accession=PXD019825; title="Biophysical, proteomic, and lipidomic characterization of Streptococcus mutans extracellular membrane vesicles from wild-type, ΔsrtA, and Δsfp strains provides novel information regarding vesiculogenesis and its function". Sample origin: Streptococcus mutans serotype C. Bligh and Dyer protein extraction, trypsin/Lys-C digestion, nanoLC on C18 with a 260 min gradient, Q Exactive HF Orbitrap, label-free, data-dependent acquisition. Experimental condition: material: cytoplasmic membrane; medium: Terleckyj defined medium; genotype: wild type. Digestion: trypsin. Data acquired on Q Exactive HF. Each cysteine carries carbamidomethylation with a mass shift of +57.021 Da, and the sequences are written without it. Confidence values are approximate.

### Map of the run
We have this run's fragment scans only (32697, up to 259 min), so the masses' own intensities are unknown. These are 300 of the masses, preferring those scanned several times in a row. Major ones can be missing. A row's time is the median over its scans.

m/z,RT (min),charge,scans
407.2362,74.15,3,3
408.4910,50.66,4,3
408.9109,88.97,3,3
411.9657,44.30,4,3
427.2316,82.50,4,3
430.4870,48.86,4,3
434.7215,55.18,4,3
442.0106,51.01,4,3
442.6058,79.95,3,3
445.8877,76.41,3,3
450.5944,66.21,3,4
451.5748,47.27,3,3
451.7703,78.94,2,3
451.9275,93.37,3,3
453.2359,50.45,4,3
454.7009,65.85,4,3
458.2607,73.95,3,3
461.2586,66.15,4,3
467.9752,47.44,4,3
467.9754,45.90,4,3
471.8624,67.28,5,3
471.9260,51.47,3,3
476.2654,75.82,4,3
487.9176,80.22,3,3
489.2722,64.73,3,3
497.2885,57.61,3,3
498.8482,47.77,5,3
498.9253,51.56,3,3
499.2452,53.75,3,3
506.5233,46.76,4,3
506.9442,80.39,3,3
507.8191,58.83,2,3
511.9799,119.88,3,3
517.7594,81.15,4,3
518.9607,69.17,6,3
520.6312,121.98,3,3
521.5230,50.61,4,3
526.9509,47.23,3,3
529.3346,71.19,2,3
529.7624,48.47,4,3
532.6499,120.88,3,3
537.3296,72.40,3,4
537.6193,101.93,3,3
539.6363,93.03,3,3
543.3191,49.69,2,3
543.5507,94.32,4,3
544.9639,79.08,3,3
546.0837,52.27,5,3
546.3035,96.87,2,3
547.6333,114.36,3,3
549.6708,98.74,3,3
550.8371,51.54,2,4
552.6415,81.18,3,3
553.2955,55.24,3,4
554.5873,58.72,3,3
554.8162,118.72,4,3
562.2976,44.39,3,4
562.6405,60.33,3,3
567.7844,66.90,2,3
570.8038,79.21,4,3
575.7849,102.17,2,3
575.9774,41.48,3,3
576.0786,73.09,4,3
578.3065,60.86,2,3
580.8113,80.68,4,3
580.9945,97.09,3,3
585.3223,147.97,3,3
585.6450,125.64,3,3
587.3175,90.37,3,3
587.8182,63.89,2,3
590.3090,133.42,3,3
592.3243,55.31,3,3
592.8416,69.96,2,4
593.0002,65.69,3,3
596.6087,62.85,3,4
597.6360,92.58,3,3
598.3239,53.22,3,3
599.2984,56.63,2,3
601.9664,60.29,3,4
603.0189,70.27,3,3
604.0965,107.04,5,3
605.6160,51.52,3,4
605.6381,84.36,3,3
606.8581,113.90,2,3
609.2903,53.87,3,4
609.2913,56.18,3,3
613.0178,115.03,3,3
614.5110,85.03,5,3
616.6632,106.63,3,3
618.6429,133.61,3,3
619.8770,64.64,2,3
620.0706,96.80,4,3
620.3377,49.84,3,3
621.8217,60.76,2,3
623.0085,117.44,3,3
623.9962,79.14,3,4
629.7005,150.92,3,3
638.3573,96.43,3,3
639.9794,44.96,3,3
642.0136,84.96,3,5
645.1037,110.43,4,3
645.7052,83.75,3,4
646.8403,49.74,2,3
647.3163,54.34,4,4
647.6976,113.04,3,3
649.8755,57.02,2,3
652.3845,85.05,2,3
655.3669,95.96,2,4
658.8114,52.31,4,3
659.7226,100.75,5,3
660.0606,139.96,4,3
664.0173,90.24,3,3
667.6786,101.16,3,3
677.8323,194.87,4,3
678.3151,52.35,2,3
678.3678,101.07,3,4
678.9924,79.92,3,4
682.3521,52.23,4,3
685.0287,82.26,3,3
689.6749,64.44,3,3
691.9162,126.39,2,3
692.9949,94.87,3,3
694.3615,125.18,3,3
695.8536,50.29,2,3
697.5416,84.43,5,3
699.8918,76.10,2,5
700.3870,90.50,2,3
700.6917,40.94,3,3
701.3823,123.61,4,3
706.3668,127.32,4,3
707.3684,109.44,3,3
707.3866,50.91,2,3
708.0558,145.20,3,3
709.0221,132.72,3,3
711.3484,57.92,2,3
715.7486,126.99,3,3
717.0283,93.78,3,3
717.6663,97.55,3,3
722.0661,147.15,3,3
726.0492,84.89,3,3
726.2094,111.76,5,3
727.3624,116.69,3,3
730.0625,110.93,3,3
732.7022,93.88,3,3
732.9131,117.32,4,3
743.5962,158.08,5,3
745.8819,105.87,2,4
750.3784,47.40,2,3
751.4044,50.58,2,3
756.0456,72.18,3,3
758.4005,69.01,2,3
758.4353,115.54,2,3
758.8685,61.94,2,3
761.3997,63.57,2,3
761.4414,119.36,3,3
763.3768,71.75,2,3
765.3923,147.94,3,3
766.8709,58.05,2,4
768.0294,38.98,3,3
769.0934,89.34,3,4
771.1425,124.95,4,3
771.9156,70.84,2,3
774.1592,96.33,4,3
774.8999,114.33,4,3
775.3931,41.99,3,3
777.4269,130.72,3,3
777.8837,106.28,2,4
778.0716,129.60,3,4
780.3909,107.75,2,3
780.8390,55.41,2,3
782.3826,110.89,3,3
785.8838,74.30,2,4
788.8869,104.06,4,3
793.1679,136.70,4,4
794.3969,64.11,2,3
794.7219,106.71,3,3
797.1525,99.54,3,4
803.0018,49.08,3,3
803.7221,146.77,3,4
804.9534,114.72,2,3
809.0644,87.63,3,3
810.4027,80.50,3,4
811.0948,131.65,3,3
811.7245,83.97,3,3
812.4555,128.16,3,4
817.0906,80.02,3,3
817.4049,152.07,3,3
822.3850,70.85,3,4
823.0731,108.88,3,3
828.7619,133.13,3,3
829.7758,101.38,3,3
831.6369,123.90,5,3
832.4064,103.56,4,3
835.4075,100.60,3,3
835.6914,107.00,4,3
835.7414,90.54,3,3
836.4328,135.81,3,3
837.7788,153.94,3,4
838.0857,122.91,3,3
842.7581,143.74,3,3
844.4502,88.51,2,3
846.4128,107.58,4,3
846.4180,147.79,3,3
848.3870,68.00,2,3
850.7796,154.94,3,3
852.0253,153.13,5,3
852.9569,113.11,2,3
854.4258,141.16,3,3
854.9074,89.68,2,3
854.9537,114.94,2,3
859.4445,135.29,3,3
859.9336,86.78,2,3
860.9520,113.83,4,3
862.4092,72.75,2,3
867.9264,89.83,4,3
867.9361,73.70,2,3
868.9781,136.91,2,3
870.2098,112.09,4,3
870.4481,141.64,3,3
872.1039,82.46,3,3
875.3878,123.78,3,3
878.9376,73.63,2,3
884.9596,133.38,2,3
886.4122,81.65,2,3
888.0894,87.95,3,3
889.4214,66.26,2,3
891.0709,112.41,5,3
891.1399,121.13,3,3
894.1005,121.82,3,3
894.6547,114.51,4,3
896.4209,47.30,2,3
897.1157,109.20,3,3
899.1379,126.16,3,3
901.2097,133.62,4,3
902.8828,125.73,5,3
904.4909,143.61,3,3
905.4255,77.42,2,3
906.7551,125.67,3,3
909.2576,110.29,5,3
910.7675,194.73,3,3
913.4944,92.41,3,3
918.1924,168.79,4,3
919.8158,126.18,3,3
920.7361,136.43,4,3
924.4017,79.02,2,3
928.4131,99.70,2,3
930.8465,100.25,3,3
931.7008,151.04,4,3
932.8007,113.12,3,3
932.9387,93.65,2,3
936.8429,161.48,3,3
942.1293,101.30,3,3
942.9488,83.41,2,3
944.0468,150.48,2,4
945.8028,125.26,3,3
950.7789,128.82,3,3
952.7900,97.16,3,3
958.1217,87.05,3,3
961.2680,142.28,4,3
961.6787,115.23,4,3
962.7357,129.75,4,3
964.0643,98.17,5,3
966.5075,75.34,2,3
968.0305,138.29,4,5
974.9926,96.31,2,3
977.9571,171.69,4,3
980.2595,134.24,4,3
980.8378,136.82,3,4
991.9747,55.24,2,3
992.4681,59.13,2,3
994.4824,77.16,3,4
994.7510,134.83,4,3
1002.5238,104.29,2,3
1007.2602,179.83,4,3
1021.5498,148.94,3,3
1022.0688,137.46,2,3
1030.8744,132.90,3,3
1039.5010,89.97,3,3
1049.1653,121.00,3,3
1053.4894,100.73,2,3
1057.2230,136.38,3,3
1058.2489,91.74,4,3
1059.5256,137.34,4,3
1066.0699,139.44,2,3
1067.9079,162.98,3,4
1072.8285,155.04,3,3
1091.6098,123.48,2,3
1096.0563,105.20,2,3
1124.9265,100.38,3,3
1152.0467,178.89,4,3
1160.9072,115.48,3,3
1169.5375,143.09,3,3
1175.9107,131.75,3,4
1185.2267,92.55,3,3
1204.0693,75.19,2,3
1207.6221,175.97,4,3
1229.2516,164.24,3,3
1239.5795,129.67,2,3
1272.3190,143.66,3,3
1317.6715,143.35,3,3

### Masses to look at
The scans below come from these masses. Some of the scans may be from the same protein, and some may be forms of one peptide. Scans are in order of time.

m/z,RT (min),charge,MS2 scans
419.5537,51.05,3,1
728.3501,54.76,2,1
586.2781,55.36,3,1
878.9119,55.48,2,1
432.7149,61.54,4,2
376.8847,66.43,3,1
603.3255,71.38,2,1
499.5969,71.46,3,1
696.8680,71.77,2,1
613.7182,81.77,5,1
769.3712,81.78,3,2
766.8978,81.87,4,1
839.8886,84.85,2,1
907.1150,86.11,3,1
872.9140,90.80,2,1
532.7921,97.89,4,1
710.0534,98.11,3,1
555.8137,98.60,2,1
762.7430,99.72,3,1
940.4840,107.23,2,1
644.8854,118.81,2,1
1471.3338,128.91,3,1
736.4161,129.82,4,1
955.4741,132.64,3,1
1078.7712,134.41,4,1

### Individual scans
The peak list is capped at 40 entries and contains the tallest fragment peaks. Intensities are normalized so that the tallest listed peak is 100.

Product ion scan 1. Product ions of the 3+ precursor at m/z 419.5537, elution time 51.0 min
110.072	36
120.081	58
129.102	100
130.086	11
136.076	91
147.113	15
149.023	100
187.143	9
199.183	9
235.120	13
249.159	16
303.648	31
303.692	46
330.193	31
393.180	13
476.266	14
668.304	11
Proposed sequence: HPLQIGAFMDK
Chance of being right: 99%
Lower-ranked matches: none
Marked peaks: 110.072 [imm H], 120.081 [imm F], 129.102 [y1-H2O], 130.086 [y1-NH3], 147.113 [y1], 235.120 [b2], 330.193 [b3-H2O], 393.180 [y3], 476.266 [b4], 668.304 [y6]

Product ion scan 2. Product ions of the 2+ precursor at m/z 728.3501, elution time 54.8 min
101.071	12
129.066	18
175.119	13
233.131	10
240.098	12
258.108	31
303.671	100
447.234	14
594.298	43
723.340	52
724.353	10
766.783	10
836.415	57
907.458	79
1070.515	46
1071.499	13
Proposed sequence: AGEQYALEFGSQR
Chance of being right: 99%
Lower-ranked matches: none
Marked peaks: 101.071 [a2], 129.066 [b2], 175.119 [y1], 240.098 [b3-H2O], 258.108 [b3], 447.234 [y4], 594.298 [y5], 723.340 [y6], 907.458 [y8], 1070.515 [y9]

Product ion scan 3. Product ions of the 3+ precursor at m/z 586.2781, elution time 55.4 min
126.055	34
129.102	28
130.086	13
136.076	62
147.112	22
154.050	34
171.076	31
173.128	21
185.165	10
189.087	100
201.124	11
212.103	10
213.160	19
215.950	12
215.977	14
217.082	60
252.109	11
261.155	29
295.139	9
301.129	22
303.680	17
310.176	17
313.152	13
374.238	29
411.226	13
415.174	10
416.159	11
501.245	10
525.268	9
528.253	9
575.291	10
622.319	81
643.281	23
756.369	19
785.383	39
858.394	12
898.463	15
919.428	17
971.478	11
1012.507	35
Proposed sequence: SELDYHNIYPNTYK
Chance of being right: 99%
Lower-ranked matches: none
Marked peaks: 129.102 [y1-H2O], 130.086 [y1-NH3], 136.076 [imm Y], 147.112 [y1], 189.087 [a2], 212.103 [int PN], 217.082 [b2], 252.109 [int HN], 295.139 [int PNT-H2O], 301.129 [int YH], 310.176 [y2], 313.152 [int PNT], 411.226 [y3], 415.174 [int YHN], 416.159 [int DYH], 525.268 [y4], 528.253 [int YHNI], 575.291 [y9 2+], 622.319 [y5], 785.383 [y6], 898.463 [y7], 1012.507 [y8]

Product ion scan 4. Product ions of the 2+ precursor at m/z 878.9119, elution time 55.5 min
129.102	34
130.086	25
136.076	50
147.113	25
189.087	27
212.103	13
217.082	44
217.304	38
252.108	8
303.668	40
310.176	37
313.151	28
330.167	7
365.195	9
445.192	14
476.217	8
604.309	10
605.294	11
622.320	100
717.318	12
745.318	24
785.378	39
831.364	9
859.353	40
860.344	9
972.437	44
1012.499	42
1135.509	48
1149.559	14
The same neutral mass as scan 3, in a different charge state and at about the same time. The peaks in common include scan 3's b2, y1, y2, y5, y6 and y8.
Proposed sequence: SELDYHNIYPNTYK
Chance of being right: 99%
Lower-ranked matches: none
Marked peaks: 129.102 [y1-H2O], 130.086 [y1-NH3], 136.076 [imm Y], 147.113 [y1], 189.087 [a2], 212.103 [int PN], 217.082 [b2], 252.108 [int HN], 310.176 [y2], 313.151 [int PNT], 330.167 [b3], 365.195 [int HNI], 445.192 [b4], 476.217 [int YPNT], 604.309 [y5-H2O], 605.294 [y5-NH3], 622.320 [y5], 717.318 [a6], 745.318 [b6], 785.378 [y6], 831.364 [a7], 859.353 [b7], 972.437 [b8], 1012.499 [y8], 1135.509 [b9], 1149.559 [y9]

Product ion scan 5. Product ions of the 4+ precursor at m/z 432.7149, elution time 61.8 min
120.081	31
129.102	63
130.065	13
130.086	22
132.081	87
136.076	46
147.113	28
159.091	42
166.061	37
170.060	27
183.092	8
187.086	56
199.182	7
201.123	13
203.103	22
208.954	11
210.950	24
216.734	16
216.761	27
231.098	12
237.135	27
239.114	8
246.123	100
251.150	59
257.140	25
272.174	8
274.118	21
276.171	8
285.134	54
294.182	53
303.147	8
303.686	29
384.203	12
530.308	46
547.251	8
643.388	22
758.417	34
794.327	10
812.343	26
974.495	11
Proposed sequence: SWIHTESEDLVHFK
Chance of being right: 99%
Lower-ranked matches: none
Marked peaks: 120.081 [imm F], 129.102 [y1-H2O], 130.086 [y1-NH3], 147.113 [y1], 159.091 [imm W], 246.123 [a2], 274.118 [b2], 276.171 [y2-H2O], 294.182 [y2], 384.203 [int VHF], 530.308 [y4], 643.388 [y5], 758.417 [y6], 974.495 [y8]

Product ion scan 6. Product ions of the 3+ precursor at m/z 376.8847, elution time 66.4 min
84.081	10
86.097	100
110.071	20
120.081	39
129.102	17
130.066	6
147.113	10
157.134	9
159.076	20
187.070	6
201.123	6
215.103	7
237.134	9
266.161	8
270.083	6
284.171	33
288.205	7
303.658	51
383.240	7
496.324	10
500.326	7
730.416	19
Proposed sequence: VDALSFIVHK
Chance of being right: 99%
Lower-ranked matches: none
Marked peaks: 84.081 [imm K-NH3], 86.097 [imm L/I], 110.071 [imm H], 120.081 [imm F], 129.102 [y1-H2O], 147.113 [y1], 159.076 [int DA-CO], 187.070 [int DA], 201.123 [int LS], 215.103 [b2], 237.134 [int VH], 266.161 [y2-H2O], 284.171 [y2], 383.240 [y3], 496.324 [y4]

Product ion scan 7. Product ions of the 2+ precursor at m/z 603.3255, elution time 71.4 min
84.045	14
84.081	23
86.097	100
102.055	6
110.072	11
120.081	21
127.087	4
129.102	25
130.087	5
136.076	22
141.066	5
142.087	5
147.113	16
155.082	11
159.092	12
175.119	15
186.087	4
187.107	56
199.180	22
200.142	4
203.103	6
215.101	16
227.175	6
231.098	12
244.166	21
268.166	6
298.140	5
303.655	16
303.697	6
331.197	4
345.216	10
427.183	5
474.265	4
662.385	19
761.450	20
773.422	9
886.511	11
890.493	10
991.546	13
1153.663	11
Proposed sequence: DVTEVGIFTPK
Chance of being right: 99%
Lower-ranked matches: none
Marked peaks: 84.045 [imm E-H2O], 84.081 [imm K-NH3], 86.097 [imm L/I], 102.055 [imm E], 120.081 [imm F], 129.102 [y1-H2O], 130.087 [y1-NH3], 147.113 [y1], 187.107 [a2], 203.103 [int TE-CO], 215.101 [b2], 231.098 [int TE], 244.166 [y2], 298.140 [b3-H2O], 345.216 [y3], 427.183 [b4-H2O], 474.265 [y4-H2O], 662.385 [y6], 761.450 [y7], 890.493 [y8], 991.546 [y9]

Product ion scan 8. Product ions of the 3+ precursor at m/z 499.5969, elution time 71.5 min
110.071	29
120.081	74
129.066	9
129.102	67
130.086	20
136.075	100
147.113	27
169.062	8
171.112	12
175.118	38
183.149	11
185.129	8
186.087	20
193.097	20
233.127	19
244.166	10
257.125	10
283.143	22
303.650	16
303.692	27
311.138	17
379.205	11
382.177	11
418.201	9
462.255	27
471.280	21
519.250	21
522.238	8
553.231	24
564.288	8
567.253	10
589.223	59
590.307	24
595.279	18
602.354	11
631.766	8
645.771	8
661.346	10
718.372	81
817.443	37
Proposed sequence: GQFYAIVGAQSLDK
Chance of being right: 99%
Lower-ranked matches: none
Marked peaks: 120.081 [imm F], 129.066 [int GA], 129.102 [y1-H2O], 130.086 [y1-NH3], 136.075 [imm Y], 147.113 [y1], 169.062 [b2-NH3], 185.129 [int AI], 186.087 [b2], 257.125 [int GAQ], 283.143 [int FY-CO], 311.138 [int FY], 382.177 [int FYA], 462.255 [y4], 567.253 [b5], 590.307 [y5], 661.346 [y6], 718.372 [y7], 817.443 [y8]

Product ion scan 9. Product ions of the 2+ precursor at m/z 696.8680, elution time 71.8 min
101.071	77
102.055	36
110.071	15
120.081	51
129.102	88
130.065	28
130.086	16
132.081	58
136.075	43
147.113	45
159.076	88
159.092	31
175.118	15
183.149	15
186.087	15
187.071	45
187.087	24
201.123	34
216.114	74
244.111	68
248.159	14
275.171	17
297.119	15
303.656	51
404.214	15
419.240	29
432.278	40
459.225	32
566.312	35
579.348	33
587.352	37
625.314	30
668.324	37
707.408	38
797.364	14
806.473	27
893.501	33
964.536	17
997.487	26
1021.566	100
Proposed sequence: GWQGASVQFALTK
Chance of being right: 99%
Lower-ranked matches: none
Marked peaks: 101.071 [imm Q], 120.081 [imm F], 129.102 [y1-H2O], 130.086 [y1-NH3], 147.113 [y1], 159.076 [int AS], 159.092 [imm W], 186.087 [int QG], 216.114 [a2], 244.111 [b2], 248.159 [y2], 432.278 [y4], 566.312 [y11-H2O 2+], 579.348 [y5], 668.324 [b7-H2O], 707.408 [y6], 797.364 [b8-NH3], 806.473 [y7], 893.501 [y8], 964.536 [y9], 1021.566 [y10]

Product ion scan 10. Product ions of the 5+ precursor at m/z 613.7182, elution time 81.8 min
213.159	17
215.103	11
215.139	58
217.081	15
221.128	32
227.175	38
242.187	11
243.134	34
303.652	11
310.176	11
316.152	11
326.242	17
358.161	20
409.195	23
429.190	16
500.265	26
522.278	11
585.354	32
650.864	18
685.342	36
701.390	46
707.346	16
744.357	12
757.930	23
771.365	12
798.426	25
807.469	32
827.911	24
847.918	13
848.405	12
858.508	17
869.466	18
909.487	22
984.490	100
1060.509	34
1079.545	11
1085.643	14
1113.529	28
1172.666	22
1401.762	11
Proposed sequence: FTDVLIKQPNDVTEHFRDPQIFNYK
Chance of being right: 60%
Lower-ranked matches: none
Marked peaks: 221.128 [a2], 310.176 [y2], 707.346 [y17 3+], 847.918 [y13 2+], 909.487 [y7], 1060.509 [y17 2+]
Probable second peptide in the scan: LEDAIYIMMK/2 at m/z 613.81, with 243.134 [b2], 358.161 [b3], 409.195 [y3], 522.278 [y4], 685.342 [y5], 798.426 [y6], 869.466 [y7], 984.490 [y8], 1113.529 [y9]

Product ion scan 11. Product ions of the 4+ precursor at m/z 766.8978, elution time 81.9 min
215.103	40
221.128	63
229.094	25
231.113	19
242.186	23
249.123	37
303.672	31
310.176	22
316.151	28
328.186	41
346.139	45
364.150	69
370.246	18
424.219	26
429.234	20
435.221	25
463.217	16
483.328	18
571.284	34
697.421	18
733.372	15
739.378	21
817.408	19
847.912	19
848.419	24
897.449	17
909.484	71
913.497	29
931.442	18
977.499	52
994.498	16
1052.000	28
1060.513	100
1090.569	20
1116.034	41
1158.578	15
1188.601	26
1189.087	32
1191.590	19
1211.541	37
Proposed sequence: FTDVLIKQPNDVTEHFRDPQIFNYK
Chance of being right: 90%
Lower-ranked matches: none
Marked peaks: 215.103 [int DV], 221.128 [a2], 231.113 [b2-H2O], 242.186 [int IK], 249.123 [b2], 310.176 [y2], 316.151 [int TDV], 328.186 [int DVL], 346.139 [b3-H2O], 364.150 [b3], 370.246 [int IKQ], 424.219 [y3], 429.234 [int TDVL], 435.221 [a4], 463.217 [b4], 483.328 [int LIKQ], 571.284 [y4], 847.912 [y13 2+], 848.419 [y13 2+ isotope], 897.449 [y14 2+], 909.484 [y7], 1052.000 [y17-NH3 2+], 1060.513 [y17 2+], 1116.034 [y18-NH3 2+], 1188.601 [y19 2+]

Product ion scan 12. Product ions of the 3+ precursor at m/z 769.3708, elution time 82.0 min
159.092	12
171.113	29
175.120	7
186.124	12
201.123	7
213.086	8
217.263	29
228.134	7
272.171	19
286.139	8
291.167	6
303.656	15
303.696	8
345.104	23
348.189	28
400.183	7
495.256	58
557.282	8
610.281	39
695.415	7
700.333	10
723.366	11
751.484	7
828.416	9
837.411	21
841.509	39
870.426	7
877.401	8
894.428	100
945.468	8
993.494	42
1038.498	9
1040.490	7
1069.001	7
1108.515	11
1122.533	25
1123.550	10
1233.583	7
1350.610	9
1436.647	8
Proposed sequence: AVDNDIKNWQEVGNLDFGGSK
Chance of being right: 99%
Lower-ranked matches: none
Marked peaks: 159.092 [imm W], 171.113 [b2], 228.134 [int NL], 286.139 [b3], 291.167 [y3], 345.104 [int DND], 348.189 [y4], 400.183 [b4], 495.256 [y5], 557.282 [int KNWQ], 610.281 [y6], 723.366 [y7], 837.411 [y8], 870.426 [b8], 877.401 [y9-NH3], 894.428 [y9], 945.468 [y17-NH3 2+], 993.494 [y10], 1038.498 [b9-H2O], 1122.533 [y11], 1233.583 [y12-NH3]

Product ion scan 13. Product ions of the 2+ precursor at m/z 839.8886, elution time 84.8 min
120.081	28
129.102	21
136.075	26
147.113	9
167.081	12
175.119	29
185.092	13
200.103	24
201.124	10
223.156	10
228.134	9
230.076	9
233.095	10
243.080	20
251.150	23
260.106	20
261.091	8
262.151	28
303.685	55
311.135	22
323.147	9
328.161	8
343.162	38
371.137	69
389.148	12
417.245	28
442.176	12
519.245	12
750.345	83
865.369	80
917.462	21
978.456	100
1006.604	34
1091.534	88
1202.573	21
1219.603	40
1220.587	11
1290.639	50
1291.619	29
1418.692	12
Proposed sequence: EMQAQLLDSMDLER
Chance of being right: 99%
Lower-ranked matches: none
Marked peaks: 175.119 [y1], 200.103 [int QA], 233.095 [a2], 243.080 [b2-H2O], 260.106 [int MQ], 261.091 [b2], 328.161 [int QAQ], 371.137 [b3-H2O], 389.148 [b3], 417.245 [y3], 442.176 [b4-H2O], 750.345 [y6], 865.369 [y7], 978.456 [y8], 1091.534 [y9], 1202.573 [y10-NH3], 1219.603 [y10], 1290.639 [y11], 1418.692 [y12]

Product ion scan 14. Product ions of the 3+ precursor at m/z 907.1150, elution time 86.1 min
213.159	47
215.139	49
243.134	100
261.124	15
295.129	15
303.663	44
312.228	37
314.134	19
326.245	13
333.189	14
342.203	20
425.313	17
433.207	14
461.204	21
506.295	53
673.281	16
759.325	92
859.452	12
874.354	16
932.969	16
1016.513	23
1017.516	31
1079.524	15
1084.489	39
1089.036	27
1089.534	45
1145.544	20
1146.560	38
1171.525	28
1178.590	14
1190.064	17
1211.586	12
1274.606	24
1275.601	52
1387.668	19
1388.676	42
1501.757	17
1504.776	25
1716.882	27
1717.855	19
Proposed sequence: LEVSNPSEFPDPTKVDSIEEPYVK
Chance of being right: 90%
Lower-ranked matches: none
Marked peaks: 215.139 [a2], 243.134 [b2], 314.134 [int PSE], 342.203 [b3], 461.204 [int PSEF], 506.295 [y4], 673.281 [int PSEFPD], 859.452 [y7-H2O], 1079.524 [y9], 1089.036 [y19 2+], 1089.534 [y19 2+ isotope], 1178.590 [y10], 1504.776 [y13], 1716.882 [y15]
Probable second peptide in the scan: VLVILEEGNQAAELSAR/2 at m/z 906.50, with 213.159 [b2], 312.228 [b3], 333.189 [y3], 425.313 [b4], 1016.513 [y10]

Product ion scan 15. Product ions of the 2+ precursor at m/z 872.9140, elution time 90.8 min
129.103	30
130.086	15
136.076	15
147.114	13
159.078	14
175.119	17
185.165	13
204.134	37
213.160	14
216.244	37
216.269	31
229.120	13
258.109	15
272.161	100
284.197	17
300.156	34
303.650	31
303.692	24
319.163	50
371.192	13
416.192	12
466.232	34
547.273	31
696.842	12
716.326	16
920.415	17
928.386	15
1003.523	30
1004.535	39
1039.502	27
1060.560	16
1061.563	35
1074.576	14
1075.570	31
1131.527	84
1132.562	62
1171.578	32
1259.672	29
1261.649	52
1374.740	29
Proposed sequence: TGLLNDPNGFSYFN(deam)GK
Chance of being right: 99%
Lower-ranked matches: none
Marked peaks: 129.103 [y1-H2O], 130.086 [y1-NH3], 136.076 [imm Y], 147.114 [y1], 159.078 [b2], 204.134 [y2], 272.161 [b3], 284.197 [int GLL], 319.163 [y3], 416.192 [int PNGF], 466.232 [y4], 716.326 [y6], 920.415 [y8], 1131.527 [y10]

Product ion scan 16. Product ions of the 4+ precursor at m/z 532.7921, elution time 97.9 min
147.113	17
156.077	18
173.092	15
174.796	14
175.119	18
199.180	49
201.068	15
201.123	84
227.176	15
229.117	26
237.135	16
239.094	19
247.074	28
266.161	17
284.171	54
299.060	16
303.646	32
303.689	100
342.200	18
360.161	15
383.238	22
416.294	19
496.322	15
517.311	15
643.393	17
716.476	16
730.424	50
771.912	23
Relative to scan 6, the neutral mass is about 999.51 Da heavier. Shared peaks include that scan's y1, y2, y3 and y4.
Proposed sequence: MDILLNGDKVDALSFIVHK
Chance of being right: 99%
Lower-ranked matches: none
Marked peaks: 147.113 [y1], 247.074 [b2], 266.161 [y2-H2O], 284.171 [y2], 342.200 [int DIL], 360.161 [b3], 383.238 [y3], 496.322 [y4], 643.393 [y5], 730.424 [y6], 771.912 [y14 2+]

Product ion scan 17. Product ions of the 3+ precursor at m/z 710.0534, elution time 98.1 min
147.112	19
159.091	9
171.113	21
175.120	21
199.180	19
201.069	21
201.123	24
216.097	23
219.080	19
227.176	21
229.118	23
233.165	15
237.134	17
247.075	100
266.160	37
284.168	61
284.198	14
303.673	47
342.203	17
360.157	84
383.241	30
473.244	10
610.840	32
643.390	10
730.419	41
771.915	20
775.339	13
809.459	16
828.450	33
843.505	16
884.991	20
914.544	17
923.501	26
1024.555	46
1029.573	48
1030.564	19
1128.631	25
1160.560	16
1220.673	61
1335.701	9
The same neutral mass as scan 16, at another charge and at about the same time. Shared peaks include scan 16's b2, b3, y1, y2, y3, y5, y6 and y14 2+.
Proposed sequence: MDILLNGDKVDALSFIVHK
Chance of being right: 99%
Lower-ranked matches: none
Marked peaks: 147.112 [y1], 199.180 [int IL-CO], 201.123 [int LS], 219.080 [a2], 227.176 [int IL], 229.118 [int DI], 237.134 [int VH], 247.075 [b2], 266.160 [y2-H2O], 284.168 [y2], 342.203 [int DIL], 360.157 [b3], 383.241 [y3], 473.244 [b4], 643.390 [y5], 730.419 [y6], 771.915 [y14 2+], 828.450 [y15 2+], 843.505 [y7], 884.991 [y16 2+], 914.544 [y8], 1029.573 [y9], 1128.631 [y10]

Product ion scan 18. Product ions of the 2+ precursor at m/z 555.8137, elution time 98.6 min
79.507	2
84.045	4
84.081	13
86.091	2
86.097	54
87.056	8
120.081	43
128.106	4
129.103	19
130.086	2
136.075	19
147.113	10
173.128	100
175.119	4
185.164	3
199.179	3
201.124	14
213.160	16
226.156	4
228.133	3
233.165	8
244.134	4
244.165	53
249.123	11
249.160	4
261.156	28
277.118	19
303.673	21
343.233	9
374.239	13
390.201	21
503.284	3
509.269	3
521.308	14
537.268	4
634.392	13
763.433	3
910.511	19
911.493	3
Proposed sequence: SIFEIFINK
Chance of being right: 99%
Lower-ranked matches: none
Marked peaks: 84.045 [imm E-H2O], 84.081 [imm K-NH3], 86.097 [imm L/I], 87.056 [imm N], 120.081 [imm F], 129.103 [y1-H2O], 130.086 [y1-NH3], 147.113 [y1], 173.128 [a2], 201.124 [b2], 228.133 [int IN], 249.123 [int FE-CO], 261.156 [y2], 277.118 [int FE], 374.239 [y3], 390.201 [int IFE], 503.284 [int IFEI], 521.308 [y4], 537.268 [int FEIF], 634.392 [y5], 763.433 [y6], 910.511 [y7]

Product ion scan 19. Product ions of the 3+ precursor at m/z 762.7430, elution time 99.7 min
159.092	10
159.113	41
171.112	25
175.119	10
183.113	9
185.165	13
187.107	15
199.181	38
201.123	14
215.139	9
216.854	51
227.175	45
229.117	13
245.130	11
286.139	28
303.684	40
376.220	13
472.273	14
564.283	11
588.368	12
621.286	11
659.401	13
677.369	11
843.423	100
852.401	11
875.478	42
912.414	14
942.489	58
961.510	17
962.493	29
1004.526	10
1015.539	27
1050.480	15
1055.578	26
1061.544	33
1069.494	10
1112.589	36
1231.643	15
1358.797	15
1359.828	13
Proposed sequence: VRTEIEDVIGLDASEAVLASAK
Chance of being right: 90%
Lower-ranked matches: none
Marked peaks: 171.112 [int IG], 201.123 [y2-NH3], 229.117 [int LD], 286.139 [int GLD], 376.220 [y4], 472.273 [y5-NH3], 588.368 [y6], 659.401 [y7], 843.423 [b7], 875.478 [y9], 942.489 [b8], 1055.578 [b9], 1061.544 [y11], 1112.589 [b10], 1231.643 [y13]

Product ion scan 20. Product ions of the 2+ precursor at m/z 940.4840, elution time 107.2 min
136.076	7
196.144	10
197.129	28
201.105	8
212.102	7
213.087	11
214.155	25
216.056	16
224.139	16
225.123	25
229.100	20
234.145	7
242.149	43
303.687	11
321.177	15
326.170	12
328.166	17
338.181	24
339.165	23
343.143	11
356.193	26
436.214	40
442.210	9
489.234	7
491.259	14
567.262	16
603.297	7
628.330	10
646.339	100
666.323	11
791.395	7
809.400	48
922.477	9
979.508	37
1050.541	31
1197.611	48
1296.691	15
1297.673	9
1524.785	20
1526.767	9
Proposed sequence: QLNPMVFAGIYPIDSSK
Chance of being right: 99%
Lower-ranked matches: none
Marked peaks: 136.076 [imm Y], 201.105 [int PM-CO], 212.102 [int NP], 214.155 [a2], 224.139 [b2-H2O], 225.123 [b2-NH3], 229.100 [int PM], 234.145 [y2], 242.149 [b2], 321.177 [y3], 326.170 [int PID], 328.166 [int PMV], 338.181 [b3-H2O], 339.165 [b3-NH3], 343.143 [int NPM], 356.193 [b3], 436.214 [b4-NH3], 442.210 [int NPMV], 489.234 [int YPID], 567.262 [b5-NH3], 603.297 [int PMVFAG], 628.330 [y6-H2O], 646.339 [y6], 666.323 [b6-NH3], 791.395 [y7-H2O], 809.400 [y7], 922.477 [y8], 979.508 [y9], 1050.541 [y10], 1197.611 [y11], 1296.691 [y12], 1524.785 [y14]

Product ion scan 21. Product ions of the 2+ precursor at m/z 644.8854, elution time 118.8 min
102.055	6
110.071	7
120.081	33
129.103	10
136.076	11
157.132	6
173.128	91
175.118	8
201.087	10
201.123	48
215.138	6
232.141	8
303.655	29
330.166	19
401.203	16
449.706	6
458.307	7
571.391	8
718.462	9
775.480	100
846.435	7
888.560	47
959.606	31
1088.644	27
Proposed sequence: SLEALGFIILGR
Chance of being right: 99%
Lower-ranked matches: none
Marked peaks: 102.055 [imm E], 120.081 [imm F], 173.128 [a2], 175.118 [y1], 201.087 [int EA], 201.123 [b2], 232.141 [y2], 330.166 [b3], 401.203 [b4], 458.307 [y4], 571.391 [y5], 718.462 [y6], 775.480 [y7], 888.560 [y8], 959.606 [y9], 1088.644 [y10]

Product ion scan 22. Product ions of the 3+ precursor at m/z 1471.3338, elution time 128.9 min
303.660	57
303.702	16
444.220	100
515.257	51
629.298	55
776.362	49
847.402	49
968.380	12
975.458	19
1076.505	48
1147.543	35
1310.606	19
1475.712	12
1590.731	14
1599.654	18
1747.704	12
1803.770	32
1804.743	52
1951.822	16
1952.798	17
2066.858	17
Proposed sequence: VCQSFDTEKPALVDASEIQNLDFGFECYATQAFNAPDGR isolated at M+1
Chance of being right: 70%
Lower-ranked matches: VCQSFDTEKPALVDASEIQN(deam)LDFGFECYATQAFNAPDGR [15%]
Marked peaks (top candidate): 444.220 [y4], 515.257 [y5], 629.298 [y6], 776.362 [y7], 847.402 [y8], 975.458 [y9], 1076.505 [y10], 1147.543 [y11], 1310.606 [y12], 1475.712 [b13], 1590.731 [b14], 1803.770 [y16]

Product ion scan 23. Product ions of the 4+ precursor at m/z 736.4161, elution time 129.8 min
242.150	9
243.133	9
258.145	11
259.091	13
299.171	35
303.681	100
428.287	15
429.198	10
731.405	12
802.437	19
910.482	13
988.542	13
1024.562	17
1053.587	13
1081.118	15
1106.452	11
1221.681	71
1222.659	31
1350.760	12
Proposed sequence: AGIGIEEILEQIVEKVPAPKGDVEAPLK
Chance of being right: 60%
Lower-ranked matches: none
Marked peaks: 242.150 [b3], 299.171 [b4], 428.287 [y4], 429.198 [int GIEE], 1053.587 [y10], 1221.681 [y12]

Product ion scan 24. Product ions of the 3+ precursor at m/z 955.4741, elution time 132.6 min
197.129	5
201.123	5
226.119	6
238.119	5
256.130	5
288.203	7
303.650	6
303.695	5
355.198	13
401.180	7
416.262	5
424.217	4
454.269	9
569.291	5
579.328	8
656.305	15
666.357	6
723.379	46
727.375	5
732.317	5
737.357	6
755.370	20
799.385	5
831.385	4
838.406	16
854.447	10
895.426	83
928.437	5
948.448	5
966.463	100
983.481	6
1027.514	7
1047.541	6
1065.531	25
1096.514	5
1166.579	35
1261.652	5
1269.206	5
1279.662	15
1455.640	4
Proposed sequence: unidentified

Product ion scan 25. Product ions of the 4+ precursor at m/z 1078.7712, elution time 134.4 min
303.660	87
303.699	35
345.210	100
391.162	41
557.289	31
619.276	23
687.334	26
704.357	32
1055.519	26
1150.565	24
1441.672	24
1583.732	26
Proposed sequence: EFNIDLIMTAPSVVYHVYTTDGERLEVSN(deam)PSEFPDPTK
Chance of being right: 30%
Lower-ranked matches: EFNIDLIMTAPSVVYHVYTTDGERLEVSNPSEFPDPTK isolated at M+1 [25%]
Marked peaks (top candidate): 345.210 [y3], 391.162 [b3], 557.289 [y5], 619.276 [b5], 687.334 [y6-NH3], 704.357 [y6], 1055.519 [y28 3+]

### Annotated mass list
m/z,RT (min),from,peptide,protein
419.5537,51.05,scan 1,HPLQIGAFMDK,scrB
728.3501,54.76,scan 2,AGEQYALEFGSQR,scrB
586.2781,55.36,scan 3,SELDYHNIYPNTYK,scrB
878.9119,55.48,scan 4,SELDYHNIYPNTYK,scrB
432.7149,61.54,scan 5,SWIHTESEDLVHFK,scrB
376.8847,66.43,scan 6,VDALSFIVHK,lepA
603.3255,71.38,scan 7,DVTEVGIFTPK,lepA
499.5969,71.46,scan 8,GQFYAIVGAQSLDK,scrB
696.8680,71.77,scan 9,GWQGASVQFALTK,Amidase (A0AAX1K3M6)
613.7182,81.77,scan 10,FTDVLIKQPNDVTEHFRDPQIFNYK (uncertain),"scrB, if the peptide is right"
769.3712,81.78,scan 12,AVDNDIKNWQEVGNLDFGGSK,scrB
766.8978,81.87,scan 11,FTDVLIKQPNDVTEHFRDPQIFNYK,scrB
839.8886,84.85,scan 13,EMQAQLLDSMDLER,lepA
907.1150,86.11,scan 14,LEVSNPSEFPDPTKVDSIEEPYVK,lepA
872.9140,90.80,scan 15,TGLLNDPNGFSYFN(deam)GK,scrB
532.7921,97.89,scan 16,MDILLNGDKVDALSFIVHK,lepA
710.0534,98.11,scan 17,MDILLNGDKVDALSFIVHK,lepA
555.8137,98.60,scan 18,SIFEIFINK,scrB
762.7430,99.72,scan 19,VRTEIEDVIGLDASEAVLASAK,lepA
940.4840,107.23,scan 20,QLNPMVFAGIYPIDSSK,lepA
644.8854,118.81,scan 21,SLEALGFIILGR,Amidase (A0AAX1K3M6)
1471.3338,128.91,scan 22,VCQSFDTEKPALVDASEIQNLDFGFECYATQAFNAPDGR isolated at M+1 (uncertain),scrB
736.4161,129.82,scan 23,AGIGIEEILEQIVEKVPAPKGDVEAPLK (uncertain),"lepA, if the peptide is right"
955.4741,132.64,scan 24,unlabelled,-
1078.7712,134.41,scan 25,EFNIDLIMTAPSVVYHVYTTDGERLEVSN(deam)PSEFPDPTK (only a guess),"lepA, if the peptide is right"

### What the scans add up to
- Scans 1, 2, 3, 4, 5, 8, 11, 12, 15, 18 and 22: 10 peptides of Sucrose-6-phosphate hydrolase (scrB, P13522). These scans cover residues 42-57, 75-88, 133-143, 150-188, 197-217, 246-298, 407-419 and 437-445 of its 479 residues. Scan 10 may belong here too.
- Scans 6, 7, 13, 14, 16, 17, 19 and 20: 7 peptides of Elongation factor 4 (lepA, Q8DTF3). These scans cover residues 44-57, 152-173, 242-252, 299-315, 391-414 and 493-511 of its 611 residues. Scans 23 and 25 may belong here too.
- Scans 9 and 21: 2 peptides of Amidase (IGS65_002230, A0AAX1K3M6). These scans cover residues 103-114 and 200-212 of its 480 residues.